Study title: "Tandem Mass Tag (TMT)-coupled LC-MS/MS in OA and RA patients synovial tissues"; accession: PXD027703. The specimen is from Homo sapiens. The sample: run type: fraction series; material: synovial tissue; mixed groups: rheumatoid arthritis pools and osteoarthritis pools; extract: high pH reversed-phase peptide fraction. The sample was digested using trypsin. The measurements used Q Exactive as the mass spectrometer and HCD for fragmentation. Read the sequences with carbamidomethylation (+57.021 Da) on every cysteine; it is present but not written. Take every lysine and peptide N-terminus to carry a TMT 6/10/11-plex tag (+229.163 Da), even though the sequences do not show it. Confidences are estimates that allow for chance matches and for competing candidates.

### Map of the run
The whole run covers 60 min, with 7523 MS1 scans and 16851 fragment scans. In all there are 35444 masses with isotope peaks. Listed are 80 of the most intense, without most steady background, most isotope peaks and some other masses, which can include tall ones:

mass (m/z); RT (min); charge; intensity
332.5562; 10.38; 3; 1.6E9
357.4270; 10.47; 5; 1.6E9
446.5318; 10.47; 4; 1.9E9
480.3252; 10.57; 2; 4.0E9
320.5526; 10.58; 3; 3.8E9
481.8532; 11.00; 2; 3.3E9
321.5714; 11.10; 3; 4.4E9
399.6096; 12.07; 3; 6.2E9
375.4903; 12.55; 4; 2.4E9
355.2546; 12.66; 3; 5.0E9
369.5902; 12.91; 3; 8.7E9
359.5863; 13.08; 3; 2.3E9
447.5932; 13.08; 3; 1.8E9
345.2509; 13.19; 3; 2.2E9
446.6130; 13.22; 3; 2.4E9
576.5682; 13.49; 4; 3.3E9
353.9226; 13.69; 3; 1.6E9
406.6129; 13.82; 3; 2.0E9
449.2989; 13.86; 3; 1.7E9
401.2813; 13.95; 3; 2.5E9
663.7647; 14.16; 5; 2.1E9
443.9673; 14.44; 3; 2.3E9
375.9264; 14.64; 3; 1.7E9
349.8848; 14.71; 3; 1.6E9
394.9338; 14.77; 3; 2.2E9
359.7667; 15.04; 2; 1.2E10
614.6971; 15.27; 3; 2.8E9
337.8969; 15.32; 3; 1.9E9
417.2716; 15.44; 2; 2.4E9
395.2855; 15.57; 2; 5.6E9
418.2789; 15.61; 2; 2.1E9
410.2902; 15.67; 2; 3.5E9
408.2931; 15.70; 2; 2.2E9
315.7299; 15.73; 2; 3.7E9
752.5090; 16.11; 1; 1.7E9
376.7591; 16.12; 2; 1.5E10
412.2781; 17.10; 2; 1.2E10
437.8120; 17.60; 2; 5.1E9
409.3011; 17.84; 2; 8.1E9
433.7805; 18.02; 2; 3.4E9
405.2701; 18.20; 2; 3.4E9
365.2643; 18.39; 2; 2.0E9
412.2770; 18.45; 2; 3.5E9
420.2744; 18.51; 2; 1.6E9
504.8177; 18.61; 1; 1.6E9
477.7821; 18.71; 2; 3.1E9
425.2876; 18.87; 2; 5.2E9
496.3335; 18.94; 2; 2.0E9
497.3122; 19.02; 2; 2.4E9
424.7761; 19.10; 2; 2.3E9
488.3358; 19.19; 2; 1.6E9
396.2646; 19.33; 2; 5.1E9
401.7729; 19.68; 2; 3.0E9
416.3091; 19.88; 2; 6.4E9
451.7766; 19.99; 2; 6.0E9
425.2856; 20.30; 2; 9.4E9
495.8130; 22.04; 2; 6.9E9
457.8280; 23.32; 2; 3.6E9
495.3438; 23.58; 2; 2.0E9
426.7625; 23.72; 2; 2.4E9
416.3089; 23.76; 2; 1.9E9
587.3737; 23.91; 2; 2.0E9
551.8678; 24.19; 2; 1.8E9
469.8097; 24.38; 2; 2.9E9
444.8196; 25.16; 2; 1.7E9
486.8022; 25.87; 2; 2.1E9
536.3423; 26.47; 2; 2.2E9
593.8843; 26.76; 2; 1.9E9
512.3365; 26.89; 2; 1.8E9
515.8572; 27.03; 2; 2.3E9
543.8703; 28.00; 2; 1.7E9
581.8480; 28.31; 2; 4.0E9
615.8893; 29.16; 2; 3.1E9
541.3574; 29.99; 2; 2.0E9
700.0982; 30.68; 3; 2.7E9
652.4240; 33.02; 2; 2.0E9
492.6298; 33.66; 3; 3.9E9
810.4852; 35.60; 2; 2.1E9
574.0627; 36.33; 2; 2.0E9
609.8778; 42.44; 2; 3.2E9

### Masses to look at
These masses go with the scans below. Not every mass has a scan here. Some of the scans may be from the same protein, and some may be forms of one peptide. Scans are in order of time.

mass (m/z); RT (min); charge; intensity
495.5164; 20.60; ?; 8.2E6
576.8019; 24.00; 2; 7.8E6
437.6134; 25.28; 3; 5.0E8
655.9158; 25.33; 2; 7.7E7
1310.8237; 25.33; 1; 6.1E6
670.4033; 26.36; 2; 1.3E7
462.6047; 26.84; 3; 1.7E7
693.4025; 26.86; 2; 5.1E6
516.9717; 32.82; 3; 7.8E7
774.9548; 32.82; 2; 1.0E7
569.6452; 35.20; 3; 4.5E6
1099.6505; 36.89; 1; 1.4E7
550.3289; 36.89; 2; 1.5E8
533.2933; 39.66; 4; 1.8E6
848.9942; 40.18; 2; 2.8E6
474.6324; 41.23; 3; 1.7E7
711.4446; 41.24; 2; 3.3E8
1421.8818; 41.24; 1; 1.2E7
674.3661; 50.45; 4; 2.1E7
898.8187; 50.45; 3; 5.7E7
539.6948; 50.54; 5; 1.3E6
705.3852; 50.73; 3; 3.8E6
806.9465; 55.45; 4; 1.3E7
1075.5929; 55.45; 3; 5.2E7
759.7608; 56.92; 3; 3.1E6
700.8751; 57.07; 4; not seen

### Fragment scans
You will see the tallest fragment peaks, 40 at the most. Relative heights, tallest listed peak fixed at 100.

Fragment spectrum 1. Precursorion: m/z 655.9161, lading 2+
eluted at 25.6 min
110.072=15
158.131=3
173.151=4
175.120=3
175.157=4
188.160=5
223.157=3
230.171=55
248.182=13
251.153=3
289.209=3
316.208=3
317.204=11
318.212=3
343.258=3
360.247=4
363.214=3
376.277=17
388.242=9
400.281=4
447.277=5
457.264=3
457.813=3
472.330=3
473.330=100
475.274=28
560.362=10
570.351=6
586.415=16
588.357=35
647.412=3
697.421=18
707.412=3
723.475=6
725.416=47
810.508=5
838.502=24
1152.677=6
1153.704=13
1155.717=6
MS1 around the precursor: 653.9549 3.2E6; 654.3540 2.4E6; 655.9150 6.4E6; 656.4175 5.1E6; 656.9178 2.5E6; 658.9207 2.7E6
Proposed peptide: SASLHLPK
Reliability: 99%
Labelled peaks: 110.072 = imm H; 223.157 = LH-CO internal; 230.171 = whole tag; 251.153 = LH internal; 289.209 = a1; 317.204 = b1; 360.247 = a2; 363.214 = b5^2+; 376.277 = y1; 388.242 = b2; 447.277 = a3; 457.264 = b3-H2O; 473.330 = y2; 475.274 = b3; 560.362 = a4; 570.351 = b4-H2O; 586.415 = y3; 588.357 = b4; 697.421 = a5; 707.412 = b5-H2O; 723.475 = y4; 725.416 = b5; 810.508 = a6; 838.502 = b6

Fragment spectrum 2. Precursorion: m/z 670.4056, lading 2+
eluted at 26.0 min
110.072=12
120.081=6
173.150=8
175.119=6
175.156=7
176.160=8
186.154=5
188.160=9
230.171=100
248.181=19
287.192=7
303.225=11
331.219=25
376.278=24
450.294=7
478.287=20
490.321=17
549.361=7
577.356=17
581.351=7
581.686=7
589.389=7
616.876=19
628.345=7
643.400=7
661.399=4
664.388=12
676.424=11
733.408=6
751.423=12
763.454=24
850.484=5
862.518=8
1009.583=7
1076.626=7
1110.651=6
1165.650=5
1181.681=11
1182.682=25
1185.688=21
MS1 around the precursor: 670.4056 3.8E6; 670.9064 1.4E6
Proposed peptide: TFVSSVNK
Reliability: 99%
Labelled peaks: 120.081 = imm F; 230.171 = whole tag; 303.225 = a1; 331.219 = b1; 376.278 = y1; 450.294 = a2; 478.287 = b2; 490.321 = y2; 549.361 = a3; 577.356 = b3; 589.389 = y3; 661.399 = parent-H2O^2+; 664.388 = b4; 676.424 = y4; 733.408 = b5-H2O; 751.423 = b5; 763.454 = y5; 850.484 = b6; 862.518 = y6; 1009.583 = y7

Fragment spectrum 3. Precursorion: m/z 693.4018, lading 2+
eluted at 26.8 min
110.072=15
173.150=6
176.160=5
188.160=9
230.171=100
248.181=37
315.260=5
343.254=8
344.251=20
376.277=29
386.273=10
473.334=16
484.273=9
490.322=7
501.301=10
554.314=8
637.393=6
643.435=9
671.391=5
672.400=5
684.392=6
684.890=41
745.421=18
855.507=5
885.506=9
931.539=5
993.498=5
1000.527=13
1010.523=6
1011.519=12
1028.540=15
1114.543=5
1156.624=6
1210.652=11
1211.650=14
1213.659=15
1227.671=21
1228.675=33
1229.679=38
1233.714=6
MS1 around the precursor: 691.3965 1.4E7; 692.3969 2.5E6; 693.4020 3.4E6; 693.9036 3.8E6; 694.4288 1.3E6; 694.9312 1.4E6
Proposed peptide: RDFTFNK
Reliability: 99%
Labelled peaks: 230.171 = whole tag; 376.277 = y1; 386.273 = b1; 484.273 = b2-NH3; 490.322 = y2; 501.301 = b2; 637.393 = y3; 684.392 = parent-H2O^2+; 684.890 = parent-NH3^2+; 885.506 = y5; 993.498 = b6-NH3; 1000.527 = y6; 1010.523 = b6

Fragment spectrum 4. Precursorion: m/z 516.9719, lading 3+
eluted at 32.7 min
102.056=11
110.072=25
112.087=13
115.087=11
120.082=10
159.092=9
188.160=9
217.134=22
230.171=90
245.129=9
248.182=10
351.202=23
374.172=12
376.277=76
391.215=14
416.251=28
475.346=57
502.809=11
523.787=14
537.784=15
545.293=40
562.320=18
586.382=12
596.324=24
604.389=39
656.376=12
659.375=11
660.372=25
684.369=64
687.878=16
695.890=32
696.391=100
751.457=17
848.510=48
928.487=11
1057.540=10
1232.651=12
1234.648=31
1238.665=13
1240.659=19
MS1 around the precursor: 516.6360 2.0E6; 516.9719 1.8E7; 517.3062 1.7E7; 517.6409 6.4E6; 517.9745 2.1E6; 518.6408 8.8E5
Proposed peptide: WERPFEVK
Reliability: 99%
Labelled peaks: 102.056 = imm E; 112.087 = imm R-NH3; 120.082 = imm F; 159.092 = imm W; 217.134 = PF-CO internal; 230.171 = whole tag; 245.129 = PF internal; 351.202 = b3^2+; 374.172 = PFE internal; 376.277 = y1; 391.215 = b4-NH3^2+; 416.251 = b1; 475.346 = y2; 502.809 = y6^2+; 537.784 = b6^2+; 545.293 = b2; 586.382 = y3-H2O; 604.389 = y3; 684.369 = b3-NH3; 751.457 = y4; 848.510 = y5; 928.487 = b5-NH3; 1057.540 = b6-NH3

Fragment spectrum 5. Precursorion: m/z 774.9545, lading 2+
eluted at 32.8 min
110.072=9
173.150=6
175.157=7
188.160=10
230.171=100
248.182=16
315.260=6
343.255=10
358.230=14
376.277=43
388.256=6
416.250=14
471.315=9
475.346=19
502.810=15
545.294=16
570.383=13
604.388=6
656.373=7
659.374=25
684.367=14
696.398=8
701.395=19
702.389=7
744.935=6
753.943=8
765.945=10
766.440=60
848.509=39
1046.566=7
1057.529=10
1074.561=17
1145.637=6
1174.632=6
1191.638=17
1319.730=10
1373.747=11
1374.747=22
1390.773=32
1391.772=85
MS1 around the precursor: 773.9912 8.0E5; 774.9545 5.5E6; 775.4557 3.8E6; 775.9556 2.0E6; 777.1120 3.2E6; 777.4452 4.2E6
Same neutral mass as scan 4, in a different charge state and at about the same time. Shared peaks include that scan's b1, b2, y1, y2, y3, y5 and y6^2+.
Proposed peptide: WERPFEVK
Reliability: 99%
Labelled peaks: 230.171 = whole tag; 376.277 = y1; 388.256 = a1; 416.250 = b1; 475.346 = y2; 502.810 = y6^2+; 545.294 = b2; 604.388 = y3; 684.367 = b3-NH3; 701.395 = b3; 765.945 = parent-H2O^2+; 766.440 = parent-NH3^2+; 848.509 = y5; 1046.566 = a6; 1057.529 = b6-NH3; 1074.561 = b6

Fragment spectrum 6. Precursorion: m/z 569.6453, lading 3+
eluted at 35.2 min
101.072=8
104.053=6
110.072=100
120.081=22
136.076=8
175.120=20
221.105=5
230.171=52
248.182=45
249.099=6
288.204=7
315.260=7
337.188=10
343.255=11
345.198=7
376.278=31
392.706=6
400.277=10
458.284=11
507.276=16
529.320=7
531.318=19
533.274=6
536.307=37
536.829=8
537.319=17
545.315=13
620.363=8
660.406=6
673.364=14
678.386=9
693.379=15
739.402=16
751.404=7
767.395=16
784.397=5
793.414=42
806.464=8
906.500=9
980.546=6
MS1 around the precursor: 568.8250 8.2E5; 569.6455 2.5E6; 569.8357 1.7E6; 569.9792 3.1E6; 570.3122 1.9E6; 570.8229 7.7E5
Proposed peptide: LGMFN(deam)IQHCK
Reliability: 99%
Labelled peaks: 101.072 = imm Q; 104.053 = imm M; 110.072 = imm H; 120.081 = imm F; 230.171 = whole tag; 315.260 = a1; 337.188 = y3^2+; 343.255 = b1; 376.278 = y1; 392.706 = y4-NH3^2+; 400.277 = b2; 531.318 = b3; 536.307 = y2; 673.364 = y3; 678.386 = b4; 784.397 = y4-NH3; 793.414 = b5; 906.500 = b6

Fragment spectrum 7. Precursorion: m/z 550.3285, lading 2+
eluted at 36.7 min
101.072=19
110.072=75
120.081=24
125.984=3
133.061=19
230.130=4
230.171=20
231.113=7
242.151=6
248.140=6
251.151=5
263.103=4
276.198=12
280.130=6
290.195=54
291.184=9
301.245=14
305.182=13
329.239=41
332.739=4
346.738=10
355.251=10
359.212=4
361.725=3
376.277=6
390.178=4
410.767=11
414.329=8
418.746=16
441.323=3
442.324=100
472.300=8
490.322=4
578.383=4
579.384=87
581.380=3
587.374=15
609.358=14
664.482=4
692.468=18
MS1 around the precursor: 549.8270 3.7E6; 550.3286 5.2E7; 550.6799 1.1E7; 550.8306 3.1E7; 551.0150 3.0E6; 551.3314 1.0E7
Proposed peptide: VIHLQFN
Reliability: 98%
Labelled peaks: 101.072 = imm Q; 110.072 = imm H; 120.081 = imm F; 133.061 = y1; 230.171 = whole tag; 242.151 = LQ internal; 251.151 = IH internal; 263.103 = y2-NH3; 280.130 = y2; 301.245 = a1; 329.239 = b1; 346.738 = b4^2+; 390.178 = y3-H2O; 410.767 = b5^2+; 414.329 = a2; 442.324 = b2; 579.384 = b3; 692.468 = b4

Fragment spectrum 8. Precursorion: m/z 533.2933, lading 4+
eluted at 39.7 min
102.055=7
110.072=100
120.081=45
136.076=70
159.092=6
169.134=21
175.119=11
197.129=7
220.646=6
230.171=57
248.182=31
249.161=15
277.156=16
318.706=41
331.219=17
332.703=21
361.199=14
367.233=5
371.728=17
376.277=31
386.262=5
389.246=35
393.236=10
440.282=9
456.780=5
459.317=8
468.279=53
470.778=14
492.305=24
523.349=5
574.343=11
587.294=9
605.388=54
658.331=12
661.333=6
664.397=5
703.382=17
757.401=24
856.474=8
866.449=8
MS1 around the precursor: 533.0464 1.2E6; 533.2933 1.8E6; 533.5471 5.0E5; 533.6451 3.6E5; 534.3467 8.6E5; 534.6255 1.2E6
Proposed peptide: THPVLYLFYEDM(ox)K
Reliability: 98%
Labelled peaks: 102.055 = imm E; 110.072 = imm H; 120.081 = imm F; 136.076 = imm Y; 169.134 = PV-CO internal; 197.129 = PV internal; 230.171 = whole tag; 249.161 = LY-CO internal; 277.156 = LY internal; 331.219 = b1; 332.703 = b4^2+; 376.277 = y1; 389.246 = b5^2+; 440.282 = a2; 459.317 = y2-CH4SO; 468.279 = b2; 470.778 = b6^2+; 574.343 = y3-CH4SO; 587.294 = y7-NH3^2+; 664.397 = b4; 703.382 = y4-CH4SO; 866.449 = y5-CH4SO
Further peaks fit a co-eluting peptide: YVLHVVAPEWR (3+), giving 175.119 = y1; 361.199 = y2; 492.305 = b2; 605.388 = b3; 658.331 = y5; 757.401 = y6; 856.474 = y7

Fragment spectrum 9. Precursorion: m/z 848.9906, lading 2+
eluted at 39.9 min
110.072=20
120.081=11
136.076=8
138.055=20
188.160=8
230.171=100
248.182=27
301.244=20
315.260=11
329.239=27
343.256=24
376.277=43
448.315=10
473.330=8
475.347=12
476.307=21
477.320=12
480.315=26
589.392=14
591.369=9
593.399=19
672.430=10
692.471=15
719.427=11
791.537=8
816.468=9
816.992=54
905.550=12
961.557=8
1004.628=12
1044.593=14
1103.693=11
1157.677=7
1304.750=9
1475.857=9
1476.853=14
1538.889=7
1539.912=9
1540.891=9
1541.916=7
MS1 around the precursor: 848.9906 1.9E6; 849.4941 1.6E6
Proposed peptide: VFLM(ox)IEQNTK
Reliability: 99%
Labelled peaks: 120.081 = imm F; 230.171 = whole tag; 301.244 = a1; 329.239 = b1; 376.277 = y1; 448.315 = a2; 476.307 = b2; 477.320 = y2; 589.392 = b3; 591.369 = y3; 672.430 = b4-CH4SO; 719.427 = y4; 816.992 = parent-CH4SO^2+; 961.557 = y6; 1044.593 = y7-CH4SO; 1157.677 = y8-CH4SO; 1304.750 = y9-CH4SO

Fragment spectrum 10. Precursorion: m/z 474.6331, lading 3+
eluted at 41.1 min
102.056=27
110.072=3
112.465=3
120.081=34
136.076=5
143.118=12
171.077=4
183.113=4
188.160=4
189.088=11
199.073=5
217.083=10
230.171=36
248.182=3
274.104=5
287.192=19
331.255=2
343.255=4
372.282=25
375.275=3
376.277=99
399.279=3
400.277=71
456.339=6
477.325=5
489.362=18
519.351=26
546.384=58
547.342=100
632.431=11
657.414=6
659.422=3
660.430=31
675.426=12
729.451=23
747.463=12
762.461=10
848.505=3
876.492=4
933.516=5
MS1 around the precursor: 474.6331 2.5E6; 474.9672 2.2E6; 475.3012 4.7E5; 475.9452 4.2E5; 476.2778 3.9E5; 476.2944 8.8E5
Proposed peptide: GLFLSEGLK
Reliability: 99%
Labelled peaks: 102.056 = imm E; 120.081 = imm F; 189.088 = SE-CO internal; 199.073 = SE-H2O internal; 217.083 = SE internal; 230.171 = whole tag; 274.104 = SEG internal; 287.192 = b1; 372.282 = a2; 376.277 = y1; 400.277 = b2; 489.362 = y2; 519.351 = a3; 546.384 = y3; 547.342 = b3; 632.431 = a4; 657.414 = y4-H2O; 660.430 = b4; 675.426 = y4; 729.451 = b5-H2O; 747.463 = b5; 762.461 = y5

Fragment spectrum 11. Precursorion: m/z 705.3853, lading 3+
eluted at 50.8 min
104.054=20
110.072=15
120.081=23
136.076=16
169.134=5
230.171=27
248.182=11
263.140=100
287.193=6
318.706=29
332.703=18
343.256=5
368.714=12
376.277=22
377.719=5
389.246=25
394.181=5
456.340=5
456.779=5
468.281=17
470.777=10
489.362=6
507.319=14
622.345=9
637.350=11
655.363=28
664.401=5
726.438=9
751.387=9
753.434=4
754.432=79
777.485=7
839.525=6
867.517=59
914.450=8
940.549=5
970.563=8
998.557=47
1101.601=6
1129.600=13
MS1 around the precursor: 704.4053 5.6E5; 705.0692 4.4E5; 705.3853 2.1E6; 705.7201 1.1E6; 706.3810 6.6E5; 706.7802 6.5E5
Relative to scan 8, the neutral mass is about 16.01 Da lighter. The peaks in common include scan 8's b2, b4, b4^2+, b5^2+, b6^2+ and y1.
Proposed peptide: THPVLYLFYEDMK
Reliability: 99%
Labelled peaks: 104.054 = imm M; 110.072 = imm H; 120.081 = imm F; 136.076 = imm Y; 230.171 = whole tag; 332.703 = b4^2+; 376.277 = y1; 389.246 = b5^2+; 468.281 = b2; 470.777 = b6^2+; 507.319 = y2; 622.345 = y3; 664.401 = b4; 751.387 = y4; 777.485 = b5; 914.450 = y5; 940.549 = b6

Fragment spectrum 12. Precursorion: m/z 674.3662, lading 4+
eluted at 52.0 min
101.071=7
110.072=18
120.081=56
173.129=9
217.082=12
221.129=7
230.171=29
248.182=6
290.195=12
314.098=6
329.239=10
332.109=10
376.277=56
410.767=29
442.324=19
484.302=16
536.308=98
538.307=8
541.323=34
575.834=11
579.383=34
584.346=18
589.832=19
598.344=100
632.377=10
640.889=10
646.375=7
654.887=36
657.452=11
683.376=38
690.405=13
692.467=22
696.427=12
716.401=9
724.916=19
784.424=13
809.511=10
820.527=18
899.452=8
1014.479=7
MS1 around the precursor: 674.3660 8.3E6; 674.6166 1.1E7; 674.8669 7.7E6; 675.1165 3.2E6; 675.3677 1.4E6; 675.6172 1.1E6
Compared with scan 7, this peptide measures about 1594.79 Da heavier. Recurring here: that scan's b1, b2, b3, b4 and b5^2+.
Proposed peptide: VIHLQFNNIASITDDTFCK
Reliability: 99%
Labelled peaks: 101.071 = imm Q; 110.072 = imm H; 120.081 = imm F; 217.082 = TD internal; 230.171 = whole tag; 290.195 = b3^2+; 314.098 = TDD-H2O internal; 329.239 = b1; 332.109 = TDD internal; 376.277 = y1; 410.767 = b5^2+; 442.324 = b2; 484.302 = b6^2+; 536.308 = y2; 541.323 = b7^2+; 579.383 = b3; 589.832 = b8-NH3^2+; 598.344 = b8^2+; 646.375 = b9-NH3^2+; 654.887 = b9^2+; 683.376 = y3; 690.405 = b10^2+; 692.467 = b4; 724.916 = b11-H2O^2+; 784.424 = y4; 820.527 = b5; 899.452 = y5; 1014.479 = y6

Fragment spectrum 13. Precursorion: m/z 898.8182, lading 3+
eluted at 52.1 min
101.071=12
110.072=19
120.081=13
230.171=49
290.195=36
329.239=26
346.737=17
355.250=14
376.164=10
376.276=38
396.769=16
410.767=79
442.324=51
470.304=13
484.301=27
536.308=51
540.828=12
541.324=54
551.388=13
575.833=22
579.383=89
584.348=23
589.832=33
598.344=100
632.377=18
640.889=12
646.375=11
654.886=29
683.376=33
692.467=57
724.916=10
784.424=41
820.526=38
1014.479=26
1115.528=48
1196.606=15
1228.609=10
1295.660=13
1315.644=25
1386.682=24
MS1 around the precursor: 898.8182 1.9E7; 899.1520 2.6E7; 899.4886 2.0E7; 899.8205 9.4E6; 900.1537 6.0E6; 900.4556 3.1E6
The same neutral mass as scan 12, in a different charge state and at about the same time. Recurring here: that scan's b7^2+, b8^2+, b9^2+, y1, y2, y3, y4 and y6.
Proposed peptide: VIHLQFNNIASITDDTFCK
Reliability: 99%
Labelled peaks: 101.071 = imm Q; 110.072 = imm H; 120.081 = imm F; 230.171 = whole tag; 290.195 = b3^2+; 329.239 = b1; 346.737 = b4^2+; 376.164 = FNN internal; 376.276 = y1; 410.767 = b5^2+; 442.324 = b2; 484.301 = b6^2+; 536.308 = y2; 541.324 = b7^2+; 551.388 = a3; 579.383 = b3; 589.832 = b8-NH3^2+; 598.344 = b8^2+; 646.375 = b9-NH3^2+; 654.886 = b9^2+; 683.376 = y3; 692.467 = b4; 724.916 = b11-H2O^2+; 784.424 = y4; 820.526 = b5; 1014.479 = y6; 1115.528 = y7; 1228.609 = y8; 1315.644 = y9; 1386.682 = y10

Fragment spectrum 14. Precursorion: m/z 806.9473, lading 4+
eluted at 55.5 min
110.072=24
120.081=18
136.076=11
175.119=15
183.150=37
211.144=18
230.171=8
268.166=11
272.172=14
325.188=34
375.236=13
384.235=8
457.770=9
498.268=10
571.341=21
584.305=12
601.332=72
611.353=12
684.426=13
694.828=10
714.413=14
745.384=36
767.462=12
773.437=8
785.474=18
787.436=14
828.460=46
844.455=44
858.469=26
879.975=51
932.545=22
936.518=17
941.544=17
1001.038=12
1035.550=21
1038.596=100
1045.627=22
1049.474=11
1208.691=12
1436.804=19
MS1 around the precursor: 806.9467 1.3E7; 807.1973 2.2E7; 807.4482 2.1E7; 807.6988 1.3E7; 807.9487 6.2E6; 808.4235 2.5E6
Proposed peptide: LNNLTFLYLDHNALESVPLNLPESLR
Reliability: 99%
Labelled peaks: 110.072 = imm H; 120.081 = imm F; 136.076 = imm Y; 175.119 = y1; 183.150 = PL-CO internal; 211.144 = PL internal; 230.171 = whole tag; 325.188 = PLN internal; 375.236 = y3; 571.341 = b3; 584.305 = y5-NH3; 601.332 = y5; 684.426 = b4; 714.413 = y6; 767.462 = b5-H2O; 785.474 = b5; 787.436 = b11^2+; 828.460 = y7; 844.455 = b12^2+; 879.975 = b13^2+; 932.545 = b6; 936.518 = b14^2+; 941.544 = y8; 1001.038 = b15^2+; 1035.550 = b16-H2O^2+; 1038.596 = y9; 1045.627 = b7; 1208.691 = b8; 1436.804 = b10

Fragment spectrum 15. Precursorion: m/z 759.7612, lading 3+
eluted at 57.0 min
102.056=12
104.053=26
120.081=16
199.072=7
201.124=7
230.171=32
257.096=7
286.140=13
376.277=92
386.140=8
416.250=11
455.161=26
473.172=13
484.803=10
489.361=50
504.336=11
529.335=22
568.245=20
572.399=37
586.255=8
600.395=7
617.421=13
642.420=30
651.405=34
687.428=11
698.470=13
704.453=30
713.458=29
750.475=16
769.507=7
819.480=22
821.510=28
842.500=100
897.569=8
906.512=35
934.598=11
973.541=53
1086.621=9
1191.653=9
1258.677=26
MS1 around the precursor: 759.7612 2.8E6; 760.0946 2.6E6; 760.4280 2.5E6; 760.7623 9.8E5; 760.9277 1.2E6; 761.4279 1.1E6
Proposed peptide: WLLAEMLGDLSDSQLK
Reliability: 99%
Labelled peaks: 102.056 = imm E; 104.053 = imm M; 201.124 = LS internal; 230.171 = whole tag; 286.140 = LGD internal; 376.277 = y1; 416.250 = b1; 489.361 = y2; 529.335 = b2; 600.395 = y3-NH3; 617.421 = y3; 642.420 = b3; 687.428 = y4-NH3; 704.453 = y4; 713.458 = b4; 819.480 = y5; 842.500 = b5; 906.512 = y6; 973.541 = b6; 1086.621 = b7; 1191.653 = y9; 1258.677 = b9

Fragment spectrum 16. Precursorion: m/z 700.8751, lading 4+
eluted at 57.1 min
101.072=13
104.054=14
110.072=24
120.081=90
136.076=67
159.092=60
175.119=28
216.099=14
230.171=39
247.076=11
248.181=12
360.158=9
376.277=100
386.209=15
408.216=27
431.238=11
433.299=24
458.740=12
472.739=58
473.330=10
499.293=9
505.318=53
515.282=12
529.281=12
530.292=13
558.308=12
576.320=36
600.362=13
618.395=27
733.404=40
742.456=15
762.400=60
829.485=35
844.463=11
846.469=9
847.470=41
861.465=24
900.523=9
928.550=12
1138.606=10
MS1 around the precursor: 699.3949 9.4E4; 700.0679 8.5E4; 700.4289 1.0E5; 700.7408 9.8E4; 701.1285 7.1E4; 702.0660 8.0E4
Proposed peptide: SGTTWVSQILDMIYQGGDLEK with an M+1 precursor
Reliability: 90%
Labelled peaks: 101.072 = imm Q; 104.054 = imm M; 136.076 = imm Y; 159.092 = imm W; 216.099 = SQ internal; 230.171 = whole tag; 247.076 = DM internal; 360.158 = LDM internal; 376.277 = y1; 505.318 = y2; 558.308 = b4-H2O; 576.320 = b4; 618.395 = y3; 762.400 = b5; 847.470 = y6; 861.465 = b6; 1138.606 = y8

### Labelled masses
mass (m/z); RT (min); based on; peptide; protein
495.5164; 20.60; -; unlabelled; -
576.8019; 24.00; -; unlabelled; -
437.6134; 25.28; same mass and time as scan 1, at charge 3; SASLHLPK; SERPINA1
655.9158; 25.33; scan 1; SASLHLPK; SERPINA1
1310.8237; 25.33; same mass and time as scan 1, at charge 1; SASLHLPK; SERPINA1
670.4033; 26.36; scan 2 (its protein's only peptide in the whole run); TFVSSVNK; FMO3 (rests on one peptide)
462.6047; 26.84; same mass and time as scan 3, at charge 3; RDFTFNK; GAA
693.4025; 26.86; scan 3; RDFTFNK; GAA
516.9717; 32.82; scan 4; WERPFEVK; SERPINA1
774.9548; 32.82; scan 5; WERPFEVK; SERPINA1
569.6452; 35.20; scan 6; LGMFN(deam)IQHCK; SERPINA1
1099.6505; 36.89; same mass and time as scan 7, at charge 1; VIHLQFN; OGN
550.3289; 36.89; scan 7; VIHLQFN; OGN
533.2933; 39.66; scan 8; THPVLYLFYEDM(ox)K; SULT1A1 (or a close relative)
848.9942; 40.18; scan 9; VFLM(ox)IEQNTK; SERPINA1
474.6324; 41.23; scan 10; GLFLSEGLK; SERPINA1
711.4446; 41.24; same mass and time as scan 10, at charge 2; GLFLSEGLK; SERPINA1
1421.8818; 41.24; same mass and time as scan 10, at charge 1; GLFLSEGLK; SERPINA1
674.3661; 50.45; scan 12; VIHLQFNNIASITDDTFCK; OGN
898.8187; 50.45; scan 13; VIHLQFNNIASITDDTFCK; OGN
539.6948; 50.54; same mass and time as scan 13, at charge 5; VIHLQFNNIASITDDTFCK; OGN
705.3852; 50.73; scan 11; THPVLYLFYEDMK; SULT1A1 (or a close relative)
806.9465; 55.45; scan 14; LNNLTFLYLDHNALESVPLNLPESLR; OGN
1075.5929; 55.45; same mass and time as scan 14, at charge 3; LNNLTFLYLDHNALESVPLNLPESLR; OGN
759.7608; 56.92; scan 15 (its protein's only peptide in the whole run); WLLAEMLGDLSDSQLK; EIF3K (rests on one peptide)
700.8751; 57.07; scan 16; SGTTWVSQILDMIYQGGDLEK with an M+1 precursor; SULT1A1 (or a close relative)

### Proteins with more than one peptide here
- Scans 1, 4, 5, 6, 9 and 10: 5 peptides of Alpha-1-antitrypsin (SERPINA1, P01009). These scans cover residues 141-149, 218-225, 248-257, 307-314 and 395-404 of its 418 residues.
- Scans 7, 12, 13 and 14: 3 peptides of Mimecan (OGN, P20774). These scans cover residues 212-256 of its 298 residues.
- Scans 8, 11 and 16: 2 peptides of Sulfotransferase 1A1 (SULT1A1, P50225). These scans cover residues 49-69 and 185-197 of its 295 residues. Each could also come from a close relative.